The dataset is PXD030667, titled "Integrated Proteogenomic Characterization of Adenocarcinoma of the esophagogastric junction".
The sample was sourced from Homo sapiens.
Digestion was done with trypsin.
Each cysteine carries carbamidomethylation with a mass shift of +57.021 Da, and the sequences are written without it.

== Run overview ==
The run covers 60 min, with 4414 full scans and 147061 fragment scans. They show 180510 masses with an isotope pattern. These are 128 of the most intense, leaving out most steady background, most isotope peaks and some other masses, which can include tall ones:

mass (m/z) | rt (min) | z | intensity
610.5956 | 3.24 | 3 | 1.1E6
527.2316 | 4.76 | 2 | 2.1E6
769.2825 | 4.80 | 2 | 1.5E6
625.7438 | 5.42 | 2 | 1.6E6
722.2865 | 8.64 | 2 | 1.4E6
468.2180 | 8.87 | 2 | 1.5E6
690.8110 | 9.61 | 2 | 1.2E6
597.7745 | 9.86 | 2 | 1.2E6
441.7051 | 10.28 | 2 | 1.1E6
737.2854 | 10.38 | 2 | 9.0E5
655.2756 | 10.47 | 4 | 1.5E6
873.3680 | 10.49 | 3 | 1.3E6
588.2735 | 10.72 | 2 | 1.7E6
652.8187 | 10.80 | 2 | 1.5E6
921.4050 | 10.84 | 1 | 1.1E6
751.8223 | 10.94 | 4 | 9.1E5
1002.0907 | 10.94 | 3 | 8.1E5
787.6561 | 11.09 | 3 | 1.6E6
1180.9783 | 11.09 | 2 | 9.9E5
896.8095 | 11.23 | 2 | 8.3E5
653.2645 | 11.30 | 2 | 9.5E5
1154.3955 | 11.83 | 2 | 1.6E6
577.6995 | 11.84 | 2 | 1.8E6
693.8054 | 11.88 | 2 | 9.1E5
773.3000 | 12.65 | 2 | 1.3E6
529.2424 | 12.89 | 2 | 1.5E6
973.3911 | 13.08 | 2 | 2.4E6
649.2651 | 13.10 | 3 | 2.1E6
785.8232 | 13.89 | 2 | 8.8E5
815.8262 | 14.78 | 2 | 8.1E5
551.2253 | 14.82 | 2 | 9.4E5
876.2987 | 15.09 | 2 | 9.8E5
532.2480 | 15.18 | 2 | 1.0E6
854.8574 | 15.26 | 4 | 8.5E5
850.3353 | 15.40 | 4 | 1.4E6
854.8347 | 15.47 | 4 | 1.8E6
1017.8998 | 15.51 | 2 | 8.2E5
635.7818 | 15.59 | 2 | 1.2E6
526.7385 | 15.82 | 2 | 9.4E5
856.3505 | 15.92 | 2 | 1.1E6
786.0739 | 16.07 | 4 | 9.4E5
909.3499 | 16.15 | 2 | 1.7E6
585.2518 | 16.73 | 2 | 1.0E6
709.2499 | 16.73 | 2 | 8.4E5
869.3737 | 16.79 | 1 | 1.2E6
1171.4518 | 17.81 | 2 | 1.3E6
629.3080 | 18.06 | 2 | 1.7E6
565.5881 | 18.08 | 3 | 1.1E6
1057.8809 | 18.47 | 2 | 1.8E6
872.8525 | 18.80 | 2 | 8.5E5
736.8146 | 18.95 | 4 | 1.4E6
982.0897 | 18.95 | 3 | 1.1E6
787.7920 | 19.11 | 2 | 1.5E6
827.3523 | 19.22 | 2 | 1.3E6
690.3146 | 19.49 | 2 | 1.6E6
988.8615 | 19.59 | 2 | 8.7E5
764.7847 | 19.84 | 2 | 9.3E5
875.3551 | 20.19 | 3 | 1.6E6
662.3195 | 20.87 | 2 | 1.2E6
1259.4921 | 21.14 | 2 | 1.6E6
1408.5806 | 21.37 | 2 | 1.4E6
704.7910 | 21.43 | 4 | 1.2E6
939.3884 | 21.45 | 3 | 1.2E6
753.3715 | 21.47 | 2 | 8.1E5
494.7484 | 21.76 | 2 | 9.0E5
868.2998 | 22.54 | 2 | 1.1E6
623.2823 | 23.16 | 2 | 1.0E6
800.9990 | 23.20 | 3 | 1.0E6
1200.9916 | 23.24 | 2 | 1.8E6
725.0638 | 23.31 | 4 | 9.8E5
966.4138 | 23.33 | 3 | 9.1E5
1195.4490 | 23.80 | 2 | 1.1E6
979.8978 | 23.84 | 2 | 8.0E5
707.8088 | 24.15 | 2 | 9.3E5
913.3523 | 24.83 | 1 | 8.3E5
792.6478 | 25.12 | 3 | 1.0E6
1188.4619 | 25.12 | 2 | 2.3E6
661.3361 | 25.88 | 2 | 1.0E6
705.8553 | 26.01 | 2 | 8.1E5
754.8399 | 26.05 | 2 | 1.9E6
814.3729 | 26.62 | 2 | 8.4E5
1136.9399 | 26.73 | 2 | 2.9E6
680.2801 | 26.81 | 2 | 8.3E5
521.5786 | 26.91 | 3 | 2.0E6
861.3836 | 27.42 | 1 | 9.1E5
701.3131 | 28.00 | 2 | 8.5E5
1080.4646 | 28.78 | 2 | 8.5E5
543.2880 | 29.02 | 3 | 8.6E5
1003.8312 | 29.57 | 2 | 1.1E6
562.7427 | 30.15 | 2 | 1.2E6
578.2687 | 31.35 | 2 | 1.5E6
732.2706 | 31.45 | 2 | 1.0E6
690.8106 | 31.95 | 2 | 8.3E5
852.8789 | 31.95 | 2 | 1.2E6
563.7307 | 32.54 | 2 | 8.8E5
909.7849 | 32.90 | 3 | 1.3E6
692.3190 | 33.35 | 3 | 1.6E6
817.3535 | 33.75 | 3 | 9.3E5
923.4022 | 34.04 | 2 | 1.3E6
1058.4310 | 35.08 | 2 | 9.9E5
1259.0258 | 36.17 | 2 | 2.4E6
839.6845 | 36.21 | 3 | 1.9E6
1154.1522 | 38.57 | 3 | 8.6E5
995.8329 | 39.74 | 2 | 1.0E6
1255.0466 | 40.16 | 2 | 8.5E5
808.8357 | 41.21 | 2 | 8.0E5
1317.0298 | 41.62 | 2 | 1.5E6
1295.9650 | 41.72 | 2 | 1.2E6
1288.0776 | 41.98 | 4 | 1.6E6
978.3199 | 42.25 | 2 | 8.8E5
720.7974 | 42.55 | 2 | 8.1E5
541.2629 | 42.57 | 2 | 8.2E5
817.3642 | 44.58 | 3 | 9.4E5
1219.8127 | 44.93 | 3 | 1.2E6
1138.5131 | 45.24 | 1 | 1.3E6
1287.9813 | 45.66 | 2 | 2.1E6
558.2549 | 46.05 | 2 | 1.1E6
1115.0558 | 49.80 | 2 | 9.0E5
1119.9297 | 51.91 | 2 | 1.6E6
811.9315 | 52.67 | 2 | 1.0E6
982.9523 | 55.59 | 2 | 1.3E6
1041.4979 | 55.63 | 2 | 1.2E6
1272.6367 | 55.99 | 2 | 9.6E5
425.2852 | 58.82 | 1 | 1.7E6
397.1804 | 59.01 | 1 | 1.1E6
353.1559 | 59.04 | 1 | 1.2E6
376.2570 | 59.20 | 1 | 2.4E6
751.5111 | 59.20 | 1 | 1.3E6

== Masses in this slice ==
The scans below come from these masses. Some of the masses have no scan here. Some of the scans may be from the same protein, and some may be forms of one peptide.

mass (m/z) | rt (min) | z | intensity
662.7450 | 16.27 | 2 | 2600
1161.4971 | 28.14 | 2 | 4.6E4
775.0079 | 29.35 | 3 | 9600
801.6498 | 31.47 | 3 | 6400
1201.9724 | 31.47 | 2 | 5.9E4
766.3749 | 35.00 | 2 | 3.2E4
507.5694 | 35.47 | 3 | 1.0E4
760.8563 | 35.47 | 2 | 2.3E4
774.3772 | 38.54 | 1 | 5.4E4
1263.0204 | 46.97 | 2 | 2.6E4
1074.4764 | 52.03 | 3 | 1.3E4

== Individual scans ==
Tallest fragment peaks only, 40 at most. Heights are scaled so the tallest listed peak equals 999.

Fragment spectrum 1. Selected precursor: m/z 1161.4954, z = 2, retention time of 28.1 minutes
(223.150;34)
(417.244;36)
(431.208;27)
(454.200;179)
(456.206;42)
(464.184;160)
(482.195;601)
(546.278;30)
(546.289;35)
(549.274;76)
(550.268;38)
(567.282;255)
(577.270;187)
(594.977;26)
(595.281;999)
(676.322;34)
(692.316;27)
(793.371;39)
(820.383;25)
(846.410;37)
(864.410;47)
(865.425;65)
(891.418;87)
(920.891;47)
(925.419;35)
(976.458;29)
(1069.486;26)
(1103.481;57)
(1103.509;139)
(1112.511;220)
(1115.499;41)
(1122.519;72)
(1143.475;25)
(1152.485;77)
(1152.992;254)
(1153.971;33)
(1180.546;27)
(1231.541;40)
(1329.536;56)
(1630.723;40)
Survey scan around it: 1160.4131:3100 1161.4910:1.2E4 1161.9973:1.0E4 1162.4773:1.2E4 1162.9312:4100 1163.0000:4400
Peak annotations: 417.244 y3 +EIR, 546.289 y4 +E, 1329.536 y12, 920.891 y17^2, 482.195 b4, 595.281 b5 +I, 793.371 b7 +PT, 864.410 b8 +A, 1103.481 y10-H3PO4, 1231.541 y12-H3PO4, 464.184 b4-H2O, 577.270 b5-H2O, 846.410 b8-H2O, 1103.509 b11-H2O, 454.200 a4, 567.282 a5, 1112.511 p-H3PO4^2, 1152.485 p-H2O^2, 1152.992 p-NH3^2, 456.206 PTAEG internal
Suggested sequence: ESQHIPTAEGASGS[+79.9663]NTEEEIR
Confidence in the match: low
Other possibilities: ESQHIPTAEGAS[+79.9663]GSNTEEEIR (very low); ESQHIPTAEGASGSNT[+79.9663]EEEIR (very low)
The peaks do not settle the modification site.

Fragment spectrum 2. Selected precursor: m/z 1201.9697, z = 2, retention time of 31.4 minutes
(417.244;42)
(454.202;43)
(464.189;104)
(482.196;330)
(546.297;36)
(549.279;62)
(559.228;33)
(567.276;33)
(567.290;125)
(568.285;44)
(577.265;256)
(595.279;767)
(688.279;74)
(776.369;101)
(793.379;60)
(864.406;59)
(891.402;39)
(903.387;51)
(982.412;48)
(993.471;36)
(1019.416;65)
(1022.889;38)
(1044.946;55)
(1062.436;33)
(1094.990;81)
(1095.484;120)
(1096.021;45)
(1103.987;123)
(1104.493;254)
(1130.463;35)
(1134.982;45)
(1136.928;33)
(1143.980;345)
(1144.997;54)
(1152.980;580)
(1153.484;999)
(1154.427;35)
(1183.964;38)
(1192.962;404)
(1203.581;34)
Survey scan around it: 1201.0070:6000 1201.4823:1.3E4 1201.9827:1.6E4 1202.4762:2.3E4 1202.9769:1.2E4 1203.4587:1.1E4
Peak annotations: 417.244 y3 +EIR, 776.369 y6 +TEE, 891.402 y7 +N[+0.9840], 482.196 b4, 595.279 b5 +I, 793.379 b7 +PT, 864.406 b8 +A, 1044.946 y19-H3PO4^2, 464.189 b4-H2O, 577.265 b5-H2O, 1104.493 b11-NH3, 454.202 a4, 1152.980 p-H3PO4^2, 1192.962 p-H2O^2, 1153.484 p-H3PO4^2+i
Suggested sequence: ESQHIPTAEGAS[+79.9663]GS[+79.9663]N[+0.9840]TEEEIR
Confidence in the match: fairly high
Other possibilities: ESQHIPTAEGAS[+79.9663]GS[+79.9663]NTEEEIR with an M+1 precursor (very low)
The extra dalton could be deamidation or an isotope peak.

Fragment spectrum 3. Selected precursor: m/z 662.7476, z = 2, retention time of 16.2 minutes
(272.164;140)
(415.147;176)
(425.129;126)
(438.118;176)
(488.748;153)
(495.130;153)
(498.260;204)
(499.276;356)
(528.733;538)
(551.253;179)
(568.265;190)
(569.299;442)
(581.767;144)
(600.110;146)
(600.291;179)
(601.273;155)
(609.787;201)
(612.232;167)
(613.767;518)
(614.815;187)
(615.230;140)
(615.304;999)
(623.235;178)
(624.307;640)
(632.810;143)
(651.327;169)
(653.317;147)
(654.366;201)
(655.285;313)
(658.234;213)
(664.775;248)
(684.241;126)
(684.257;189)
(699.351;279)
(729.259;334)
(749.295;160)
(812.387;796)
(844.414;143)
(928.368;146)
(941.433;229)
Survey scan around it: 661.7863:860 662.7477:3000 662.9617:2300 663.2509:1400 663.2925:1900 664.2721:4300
Peak annotations: 498.260 y4, 569.299 y5 +A, 812.387 y7 +NE, 941.433 y8 +E, 415.147 b4-H3PO4, 658.234 b6-H3PO4, 729.259 b7-H3PO4, 613.767 p-H3PO4^2
Suggested sequence: DS[+79.9663]TENEAPEPR
Confidence in the match: low
Other possibilities: DST[+79.9663]ENEAPEPR (very low)
The peaks do not settle the modification site.

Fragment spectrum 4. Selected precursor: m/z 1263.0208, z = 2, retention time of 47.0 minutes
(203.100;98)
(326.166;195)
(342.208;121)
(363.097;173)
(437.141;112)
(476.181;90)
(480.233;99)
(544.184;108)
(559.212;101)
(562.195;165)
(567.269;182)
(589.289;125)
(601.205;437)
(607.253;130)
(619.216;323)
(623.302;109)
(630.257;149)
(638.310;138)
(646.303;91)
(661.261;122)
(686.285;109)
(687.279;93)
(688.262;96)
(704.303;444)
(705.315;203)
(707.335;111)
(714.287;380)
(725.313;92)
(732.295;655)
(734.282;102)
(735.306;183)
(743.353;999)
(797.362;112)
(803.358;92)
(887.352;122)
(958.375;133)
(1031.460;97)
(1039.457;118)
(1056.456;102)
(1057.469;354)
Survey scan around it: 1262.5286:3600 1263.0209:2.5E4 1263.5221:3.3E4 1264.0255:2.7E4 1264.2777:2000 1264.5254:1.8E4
Peak annotations: 646.303 y7, 743.353 y8 +P, 363.097 b3 +SCD, 562.195 b6 +GAA, 619.216 b7 +G, 732.295 b8 +L, 958.375 b10 +PE, 1057.469 b11 +V, 544.184 b6-H2O, 601.205 b7-H2O, 714.287 b8-H2O, 1039.457 b11-H2O, 704.303 a8, 623.302 PEVPAE internal
Suggested sequence: SCDGAAGLPEVPAESSSS[+79.9663]PPGSEVAS
Confidence in the match: low
Other possibilities: SCDGAAGLPEVPAESSS[+79.9663]SPPGSEVAS (very low); SCDGAAGLPEVPAES[+79.9663]SSSPPGSEVAS (very low); SCDGAAGLPEVPAESS[+79.9663]SSPPGSEVAS (very low)
The peaks do not settle the modification site.

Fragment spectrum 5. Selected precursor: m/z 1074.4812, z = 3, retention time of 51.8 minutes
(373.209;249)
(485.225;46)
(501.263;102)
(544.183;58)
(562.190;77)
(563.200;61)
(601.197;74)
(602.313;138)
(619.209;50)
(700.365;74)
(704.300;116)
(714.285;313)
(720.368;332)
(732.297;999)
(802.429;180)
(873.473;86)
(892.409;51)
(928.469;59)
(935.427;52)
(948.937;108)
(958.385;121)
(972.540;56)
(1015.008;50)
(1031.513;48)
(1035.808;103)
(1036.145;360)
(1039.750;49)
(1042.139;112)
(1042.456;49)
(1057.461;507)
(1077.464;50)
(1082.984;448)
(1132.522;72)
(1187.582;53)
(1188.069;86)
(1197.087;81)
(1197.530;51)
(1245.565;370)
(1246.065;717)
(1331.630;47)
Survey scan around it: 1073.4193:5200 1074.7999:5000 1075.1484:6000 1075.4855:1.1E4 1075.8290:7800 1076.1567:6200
Peak annotations: 373.209 y3 +PEK, 501.263 y4 +Q, 602.313 y5 +T, 802.429 y7 +SL, 873.473 y8 +A, 972.540 y9 +V, 720.368 y14^2, 1082.984 y21^2, 1132.522 y22^2 +V, 1245.565 y24^2 +PE, 562.190 b6, 619.209 b7 +G, 732.297 b8 +L, 958.385 b10 +PE, 1057.461 b11 +V, 544.183 b6-H2O, 601.197 b7-H2O, 714.285 b8-H2O, 704.300 a8, 1246.065 y24^2+i
Suggested sequence: SCDGAAGLPEVPAESSSS[+79.9663]PPGSEVASLTQPEK
Confidence in the match: low
Other possibilities: SCDGAAGLPEVPAESSS[+79.9663]SPPGSEVASLTQPEK (very low); SCDGAAGLPEVPAESS[+79.9663]SSPPGSEVASLTQPEK (very low); SCDGAAGLPEVPAES[+79.9663]SSSPPGSEVASLTQPEK (very low)
The peaks do not settle the modification site.

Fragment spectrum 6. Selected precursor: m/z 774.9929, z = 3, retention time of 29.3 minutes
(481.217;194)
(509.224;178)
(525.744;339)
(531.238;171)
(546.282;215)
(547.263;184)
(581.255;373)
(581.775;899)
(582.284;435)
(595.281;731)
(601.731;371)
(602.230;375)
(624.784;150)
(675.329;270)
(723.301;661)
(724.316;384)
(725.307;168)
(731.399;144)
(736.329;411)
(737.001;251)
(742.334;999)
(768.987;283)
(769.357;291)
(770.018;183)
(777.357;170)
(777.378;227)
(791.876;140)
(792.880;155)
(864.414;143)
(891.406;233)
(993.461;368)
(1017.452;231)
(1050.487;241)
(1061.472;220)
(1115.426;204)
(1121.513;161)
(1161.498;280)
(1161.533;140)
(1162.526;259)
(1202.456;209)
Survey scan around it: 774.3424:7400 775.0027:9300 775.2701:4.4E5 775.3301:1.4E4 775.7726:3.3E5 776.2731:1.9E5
Against scan 2, this peptide measures about 79.97 Da lighter. Recurring here: scan 2's b5, b8 and y7.
Peak annotations: 546.282 y4, 675.329 y5 +E, 891.406 y7 +N[+0.9840]T, 1202.456 y10 +S[+79.9663]GS, 601.731 y10^2, 595.281 b5, 864.414 b8 +PTA, 993.461 b9 +E, 1050.487 b10 +G, 525.744 b10^2, 1121.513 b11 +A, 1017.452 y9-H2O, 509.224 y9-H2O^2, 725.307 b15-H3PO4^2, 742.334 p-H3PO4^3, 768.987 p-H2O^3, 602.230 y10^2+i
Suggested sequence: ESQHIPTAEGAS[+79.9663]GSN[+0.9840]TEEEIR
Confidence in the match: fairly high

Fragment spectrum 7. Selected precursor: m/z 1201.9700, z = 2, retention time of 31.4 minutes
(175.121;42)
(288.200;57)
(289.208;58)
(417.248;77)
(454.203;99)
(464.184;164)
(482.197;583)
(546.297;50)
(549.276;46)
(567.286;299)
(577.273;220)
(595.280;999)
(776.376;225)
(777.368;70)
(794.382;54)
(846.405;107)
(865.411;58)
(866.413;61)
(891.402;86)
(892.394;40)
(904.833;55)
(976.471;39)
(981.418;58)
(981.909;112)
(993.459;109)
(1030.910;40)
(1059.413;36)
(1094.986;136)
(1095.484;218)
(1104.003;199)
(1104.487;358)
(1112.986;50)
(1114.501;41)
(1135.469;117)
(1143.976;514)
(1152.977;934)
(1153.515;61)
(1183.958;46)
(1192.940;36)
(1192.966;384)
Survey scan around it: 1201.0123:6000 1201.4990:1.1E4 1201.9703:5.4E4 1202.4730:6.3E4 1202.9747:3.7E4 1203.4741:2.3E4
Same precursor as scan 2 and at about the same time. Recurring here: scan 2's b4, b5, y3, y6 and y7.
Peak annotations: 175.121 y1 +R, 288.200 y2 +I, 417.248 y3 +E, 546.297 y4 +E, 776.376 y6 +TE, 891.402 y7 +N[+0.9840], 904.833 y16^2, 482.197 b4, 595.280 b5 +I, 993.459 b9, 464.184 b4-H2O, 577.273 b5-H2O, 846.405 b8-H2O, 1104.487 b11-NH3, 454.203 a4, 567.286 a5, 1152.977 p-H3PO4^2, 1192.966 p-H2O^2
Suggested sequence: ESQHIPTAEGAS[+79.9663]GS[+79.9663]N[+0.9840]TEEEIR
Confidence in the match: fairly high

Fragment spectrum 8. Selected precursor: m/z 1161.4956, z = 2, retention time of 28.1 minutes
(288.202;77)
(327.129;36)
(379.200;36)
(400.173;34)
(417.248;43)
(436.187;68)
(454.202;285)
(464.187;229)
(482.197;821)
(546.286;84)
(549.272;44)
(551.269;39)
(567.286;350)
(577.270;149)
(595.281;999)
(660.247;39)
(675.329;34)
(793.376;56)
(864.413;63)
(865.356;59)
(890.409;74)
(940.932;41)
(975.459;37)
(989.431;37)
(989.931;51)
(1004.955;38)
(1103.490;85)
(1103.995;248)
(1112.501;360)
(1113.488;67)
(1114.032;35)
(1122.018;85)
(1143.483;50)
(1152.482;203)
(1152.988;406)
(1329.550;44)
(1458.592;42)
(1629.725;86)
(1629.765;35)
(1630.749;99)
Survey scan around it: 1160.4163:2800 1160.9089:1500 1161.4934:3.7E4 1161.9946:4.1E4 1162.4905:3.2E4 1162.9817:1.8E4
Against scan 6, this peptide measures about 0.98 Da lighter. Shared peaks include that scan's b5, b8, y4 and y5. Moved by the same mass: scan 6's y7 to 890.409.
Peak annotations: 288.202 y2 +IR, 417.248 y3 +E, 546.286 y4 +E, 675.329 y5 +E, 890.409 y7 +NT, 1329.550 y12, 1458.592 y13 +E, 989.431 y18^2, 482.197 b4, 595.281 b5 +I, 793.376 b7 +PT, 864.413 b8 +A, 1629.725 y16-H3PO4, 327.129 b3-H2O, 464.187 b4-H2O, 577.270 b5-H2O, 975.459 b9-H2O, 1103.490 b11-H2O, 454.202 a4, 567.286 a5, 1112.501 p-H3PO4^2, 1152.482 p-H2O^2, 1152.988 p-NH3^2, 989.931 y18^2+i
Suggested sequence: ESQHIPTAEGASGS[+79.9663]NTEEEIR
Confidence in the match: low
Other possibilities: ESQHIPTAEGAS[+79.9663]GSNTEEEIR (low)
The peaks do not settle the modification site.

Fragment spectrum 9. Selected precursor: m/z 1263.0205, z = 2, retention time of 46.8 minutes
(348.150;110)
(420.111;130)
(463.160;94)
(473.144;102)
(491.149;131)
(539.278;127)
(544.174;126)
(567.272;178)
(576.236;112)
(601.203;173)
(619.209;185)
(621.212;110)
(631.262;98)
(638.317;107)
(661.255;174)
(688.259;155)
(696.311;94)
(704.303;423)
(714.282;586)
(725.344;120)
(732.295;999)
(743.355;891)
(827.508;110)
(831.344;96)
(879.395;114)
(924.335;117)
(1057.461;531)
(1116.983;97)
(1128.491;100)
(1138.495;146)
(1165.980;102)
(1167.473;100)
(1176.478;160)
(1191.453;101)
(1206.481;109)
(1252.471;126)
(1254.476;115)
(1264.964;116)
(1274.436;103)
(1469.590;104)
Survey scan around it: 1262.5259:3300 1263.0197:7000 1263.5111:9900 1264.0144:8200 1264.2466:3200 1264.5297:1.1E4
Peak annotations: 743.355 y8, 420.111 b4, 491.149 b5 +A, 619.209 b7 +AG, 732.295 b8 +L, 1057.461 b11 +PEV, 725.344 y8-H2O, 473.144 b5-H2O, 544.174 b6-H2O, 601.203 b7-H2O, 714.282 b8-H2O, 463.160 a5, 704.303 a8, 567.272 PPGSEV internal
Suggested sequence: SCDGAAGLPEVPAESSSS[+79.9663]PPGSEVAS
Confidence in the match: very low
Other possibilities: SCDGAAGLPEVPAES[+79.9663]SSSPPGSEVAS (very low); SCDGAAGLPEVPAESS[+79.9663]SSPPGSEVAS (very low); SCDGAAGLPEVPAESSS[+79.9663]SPPGSEVAS (very low)
The peaks do not settle the modification site.

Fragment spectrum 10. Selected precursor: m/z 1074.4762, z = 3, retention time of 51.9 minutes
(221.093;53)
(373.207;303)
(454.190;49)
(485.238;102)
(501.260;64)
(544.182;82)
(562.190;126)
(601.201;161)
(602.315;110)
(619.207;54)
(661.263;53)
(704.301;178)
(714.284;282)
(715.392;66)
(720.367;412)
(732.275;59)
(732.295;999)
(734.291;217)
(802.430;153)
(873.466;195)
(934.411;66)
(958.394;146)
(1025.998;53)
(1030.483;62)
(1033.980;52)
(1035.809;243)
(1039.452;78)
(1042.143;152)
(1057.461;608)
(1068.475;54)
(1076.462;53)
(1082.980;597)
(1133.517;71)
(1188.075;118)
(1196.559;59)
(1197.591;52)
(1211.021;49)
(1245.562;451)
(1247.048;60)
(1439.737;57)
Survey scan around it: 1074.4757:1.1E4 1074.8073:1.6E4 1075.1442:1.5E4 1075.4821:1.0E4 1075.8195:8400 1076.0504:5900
Peak annotations: 373.207 y3 +PEK, 501.260 y4 +Q, 602.315 y5 +T, 715.392 y6 +L, 802.430 y7 +S, 873.466 y8 +A, 1439.737 y14, 720.367 y14^2, 934.411 y18^2, 1082.980 y21^2 +PAE, 1245.562 y24^2 +PEV, 562.190 b6, 619.207 b7 +G, 732.295 b8 +L, 958.394 b10 +PE, 1057.461 b11 +V, 1033.980 y21-H3PO4^2, 1196.559 y24-H3PO4^2, 544.182 b6-H2O, 601.201 b7-H2O, 714.284 b8-H2O, 1039.452 b11-H2O, 704.301 a8, 1068.475 p-H2O^3
Suggested sequence: SCDGAAGLPEVPAESSSS[+79.9663]PPGSEVASLTQPEK
Confidence in the match: very low
Other possibilities: SCDGAAGLPEVPAESS[+79.9663]SSPPGSEVASLTQPEK (very low); SCDGAAGLPEVPAES[+79.9663]SSSPPGSEVASLTQPEK (very low); SCDGAAGLPEVPAESSS[+79.9663]SPPGSEVASLTQPEK (very low)
The peaks do not settle the modification site.

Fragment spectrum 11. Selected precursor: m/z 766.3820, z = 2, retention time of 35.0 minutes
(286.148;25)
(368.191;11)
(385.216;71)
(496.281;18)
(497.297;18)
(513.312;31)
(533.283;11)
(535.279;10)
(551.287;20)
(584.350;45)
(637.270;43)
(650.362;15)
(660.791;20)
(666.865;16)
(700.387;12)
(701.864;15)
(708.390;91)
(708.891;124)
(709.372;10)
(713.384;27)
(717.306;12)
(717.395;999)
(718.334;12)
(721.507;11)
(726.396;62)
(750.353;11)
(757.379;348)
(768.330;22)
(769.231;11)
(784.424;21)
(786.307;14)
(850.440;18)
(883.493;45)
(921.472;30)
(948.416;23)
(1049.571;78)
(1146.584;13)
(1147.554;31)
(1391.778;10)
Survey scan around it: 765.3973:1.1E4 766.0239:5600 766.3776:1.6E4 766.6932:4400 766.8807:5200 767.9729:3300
Peak annotations: 513.312 y4, 584.350 y5 +A, 713.384 y6 +E, 784.424 y7 +A, 883.493 y8 +V, 1147.554 y10 +PS[+79.9663], 701.864 y12^2 +RV, 286.148 b2 +ER, 385.216 b3 +V, 948.416 b8, 496.281 y4-NH3, 1049.571 y10-H3PO4, 368.191 b3-NH3, 551.287 b5-H3PO4, 650.362 b6-H3PO4, 850.440 b8-H3PO4, 921.472 b9-H3PO4, 1146.584 b11-H3PO4, 717.395 p-H3PO4^2, 757.379 p-H2O^2
Suggested sequence: ERVPS[+79.9663]VAEAPQLR
Confidence in the match: high

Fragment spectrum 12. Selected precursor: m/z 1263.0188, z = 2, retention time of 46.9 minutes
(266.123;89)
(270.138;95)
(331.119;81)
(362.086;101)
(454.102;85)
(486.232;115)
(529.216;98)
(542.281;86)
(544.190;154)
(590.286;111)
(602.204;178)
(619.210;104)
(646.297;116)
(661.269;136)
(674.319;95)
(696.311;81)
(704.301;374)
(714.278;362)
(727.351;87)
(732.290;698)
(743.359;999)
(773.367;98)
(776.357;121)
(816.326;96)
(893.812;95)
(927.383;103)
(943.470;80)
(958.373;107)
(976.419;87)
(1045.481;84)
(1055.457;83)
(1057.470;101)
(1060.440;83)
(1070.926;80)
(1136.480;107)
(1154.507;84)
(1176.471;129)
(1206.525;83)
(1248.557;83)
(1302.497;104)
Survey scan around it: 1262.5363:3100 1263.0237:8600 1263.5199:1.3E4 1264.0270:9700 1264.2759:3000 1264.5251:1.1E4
Peak annotations: 646.297 y7, 743.359 y8 +P, 619.210 b7, 732.290 b8 +L, 958.373 b10 +PE, 1057.470 b11 +V, 1154.507 b12 +P, 544.190 b6-H2O, 714.278 b8-H2O, 1136.480 b12-H2O, 704.301 a8
Suggested sequence: SCDGAAGLPEVPAESSSS[+79.9663]PPGSEVAS
Confidence in the match: very low
Other possibilities: SCDGAAGLPEVPAESSS[+79.9663]SPPGSEVAS (very low); SCDGAAGLPEVPAESS[+79.9663]SSPPGSEVAS (very low); SCDGAAGLPEVPAES[+79.9663]SSSPPGSEVAS (very low)
The peaks do not settle the modification site.

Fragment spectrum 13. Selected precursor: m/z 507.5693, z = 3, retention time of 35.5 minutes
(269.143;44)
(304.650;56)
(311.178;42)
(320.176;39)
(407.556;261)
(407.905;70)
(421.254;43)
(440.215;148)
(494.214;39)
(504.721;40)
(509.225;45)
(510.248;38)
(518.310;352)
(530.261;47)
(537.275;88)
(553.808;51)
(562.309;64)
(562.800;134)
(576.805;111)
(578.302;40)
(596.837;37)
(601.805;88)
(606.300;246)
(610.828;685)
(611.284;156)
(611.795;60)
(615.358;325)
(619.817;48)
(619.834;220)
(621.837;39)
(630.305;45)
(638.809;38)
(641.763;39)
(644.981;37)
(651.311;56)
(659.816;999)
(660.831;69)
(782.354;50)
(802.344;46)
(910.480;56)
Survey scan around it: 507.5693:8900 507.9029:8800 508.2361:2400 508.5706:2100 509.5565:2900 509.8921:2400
Peak annotations: 421.254 y3 +VFR, 518.310 y4 +P, 615.358 y5 +P, 782.354 y6 +S[+79.9663], 504.721 y8^2 +PE, 611.284 y10^2 +GR, 659.816 y11^2 +P, 440.215 y11^3, 910.480 y8-H3PO4, 562.309 y10-H3PO4^2, 610.828 y11-H3PO4^2, 651.311 y11-NH3^2, 311.178 PGR internal, 537.275 PGRPE internal
Suggested sequence: AMPGRPES[+79.9663]PPVFR
Confidence in the match: high

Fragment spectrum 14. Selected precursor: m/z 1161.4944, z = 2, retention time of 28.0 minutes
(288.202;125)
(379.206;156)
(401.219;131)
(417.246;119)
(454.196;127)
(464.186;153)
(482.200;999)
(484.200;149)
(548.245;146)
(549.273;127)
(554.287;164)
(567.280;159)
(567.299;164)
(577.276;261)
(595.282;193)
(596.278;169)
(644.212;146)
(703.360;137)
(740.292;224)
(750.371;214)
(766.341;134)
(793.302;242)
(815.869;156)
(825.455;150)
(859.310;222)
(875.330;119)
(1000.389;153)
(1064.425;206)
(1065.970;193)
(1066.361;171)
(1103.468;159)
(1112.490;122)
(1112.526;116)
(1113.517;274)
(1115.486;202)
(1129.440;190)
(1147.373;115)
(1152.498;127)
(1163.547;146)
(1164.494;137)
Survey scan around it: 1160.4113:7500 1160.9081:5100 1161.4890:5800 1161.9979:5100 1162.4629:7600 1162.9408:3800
Peak annotations: 288.202 y2 +IR, 417.246 y3 +E, 482.200 b4, 595.282 b5 +I, 464.186 b4-H2O, 577.276 b5-H2O, 596.278 b12-NH3^2, 1112.526 p-H3PO4^2, 1152.498 p-H2O^2, 379.206 QHI internal
Suggested sequence: ESQHIPTAEGASGS[+79.9663]NTEEEIR
Confidence in the match: very low
Other possibilities: ESQHIPTAEGAS[+79.9663]GSNTEEEIR (very low); ESQHIPTAEGASGSNT[+79.9663]EEEIR (very low); ESQHIPT[+79.9663]AEGASGSNTEEEIR (very low)
The peaks do not settle the modification site.

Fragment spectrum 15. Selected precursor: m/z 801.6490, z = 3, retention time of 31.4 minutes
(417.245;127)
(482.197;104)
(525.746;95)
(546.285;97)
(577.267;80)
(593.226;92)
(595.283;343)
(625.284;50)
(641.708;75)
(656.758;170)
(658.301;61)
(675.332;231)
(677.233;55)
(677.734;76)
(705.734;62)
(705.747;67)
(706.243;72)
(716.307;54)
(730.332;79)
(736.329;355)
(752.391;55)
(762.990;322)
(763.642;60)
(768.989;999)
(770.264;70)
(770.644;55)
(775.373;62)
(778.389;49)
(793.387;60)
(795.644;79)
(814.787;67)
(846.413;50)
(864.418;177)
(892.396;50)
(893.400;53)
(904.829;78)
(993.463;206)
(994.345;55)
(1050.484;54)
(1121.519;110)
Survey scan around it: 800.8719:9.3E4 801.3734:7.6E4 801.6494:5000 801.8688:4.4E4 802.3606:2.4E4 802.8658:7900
The same neutral mass as scan 7, at another charge and at about the same time. Shared peaks include scan 7's b4, b5, b9, y3, y4 and y16^2.
Peak annotations: 417.245 y3 +EIR, 546.285 y4 +E, 675.332 y5 +E, 641.708 y10^2, 677.233 y11^2 +A, 705.747 y12^2 +G, 770.264 y13^2 +E, 904.829 y16^2 +PTA, 482.197 b4, 595.283 b5 +I, 793.387 b7 +PT, 864.418 b8 +A, 993.463 b9 +E, 1050.484 b10 +G, 525.746 b10^2, 1121.519 b11 +A, 658.301 y5-NH3, 656.758 y12-H3PO4^2, 577.267 b5-H2O, 775.373 b7-H2O, 846.413 b8-H2O, 768.989 p-H3PO4^3, 795.644 p-H2O^3, 677.734 y11^2+i, 706.243 y12^2+i
Suggested sequence: ESQHIPTAEGAS[+79.9663]GS[+79.9663]N[+0.9840]TEEEIR
Confidence in the match: fairly high

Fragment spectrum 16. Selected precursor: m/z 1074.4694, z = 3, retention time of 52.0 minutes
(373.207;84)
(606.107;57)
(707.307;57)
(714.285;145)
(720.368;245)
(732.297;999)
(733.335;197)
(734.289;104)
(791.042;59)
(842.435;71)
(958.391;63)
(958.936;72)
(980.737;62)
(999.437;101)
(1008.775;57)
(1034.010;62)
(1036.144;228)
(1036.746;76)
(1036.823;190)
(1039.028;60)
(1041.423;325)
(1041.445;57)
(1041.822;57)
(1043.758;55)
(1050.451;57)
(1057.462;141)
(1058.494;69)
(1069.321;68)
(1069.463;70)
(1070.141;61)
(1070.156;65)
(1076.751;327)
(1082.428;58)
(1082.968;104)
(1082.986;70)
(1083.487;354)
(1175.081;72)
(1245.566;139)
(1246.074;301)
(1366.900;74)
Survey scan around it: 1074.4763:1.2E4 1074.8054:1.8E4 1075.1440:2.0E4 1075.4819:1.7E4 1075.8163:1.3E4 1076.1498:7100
Peak annotations: 373.207 y3 +PEK, 720.368 y14^2, 1082.986 y21^2, 1245.566 y24^2 +PEV, 732.297 b8, 958.391 b10 +PE, 1057.462 b11 +V, 714.285 b8-H2O, 1041.822 p-H3PO4^3, 1246.074 y24^2+i
Suggested sequence: SCDGAAGLPEVPAESSSS[+79.9663]PPGSEVASLTQPEK
Confidence in the match: very low
Other possibilities: SCDGAAGLPEVPAESSSSPPGSEVAS[+79.9663]LTQPEK (very low); SCDGAAGLPEVPAESSSSPPGSEVASLT[+79.9663]QPEK (very low); SCDGAAGLPEVPAESSS[+79.9663]SPPGSEVASLTQPEK (very low)
The peaks do not settle the modification site.

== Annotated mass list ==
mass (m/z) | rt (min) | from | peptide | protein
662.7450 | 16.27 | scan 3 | DS[+79.9663]TENEAPEPR (uncertain) | KANK2, if the peptide is right
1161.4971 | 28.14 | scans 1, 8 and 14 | ESQHIPTAEGASGS[+79.9663]NTEEEIR (site uncertain) | KANK2
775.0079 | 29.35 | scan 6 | ESQHIPTAEGAS[+79.9663]GSN[+0.9840]TEEEIR | KANK2
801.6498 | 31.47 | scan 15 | ESQHIPTAEGAS[+79.9663]GS[+79.9663]N[+0.9840]TEEEIR | KANK2
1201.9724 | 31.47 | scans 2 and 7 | ESQHIPTAEGAS[+79.9663]GS[+79.9663]N[+0.9840]TEEEIR | KANK2
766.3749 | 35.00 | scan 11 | ERVPS[+79.9663]VAEAPQLR | KANK2
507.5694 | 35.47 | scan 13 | AMPGRPES[+79.9663]PPVFR | KANK2
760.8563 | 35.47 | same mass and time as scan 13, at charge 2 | AMPGRPES[+79.9663]PPVFR | KANK2
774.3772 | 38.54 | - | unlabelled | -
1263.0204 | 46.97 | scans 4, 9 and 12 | SCDGAAGLPEVPAESSSS[+79.9663]PPGSEVAS (site uncertain) | KANK2
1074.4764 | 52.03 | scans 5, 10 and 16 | SCDGAAGLPEVPAESSSS[+79.9663]PPGSEVASLTQPEK (site uncertain) | KANK2

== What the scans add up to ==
- Scans 1, 2, 4, 5, 6, 7, 8, 10, 11, 13 and 15: 5 peptides of KN motif and ankyrin repeat domain-containing protein 2 (KANK2, Q63ZY3). These scans cover residues 368-380, 411-442, 536-548 and 567-587 of its 851 residues. Scans 3, 9, 12, 14 and 16 may belong here too.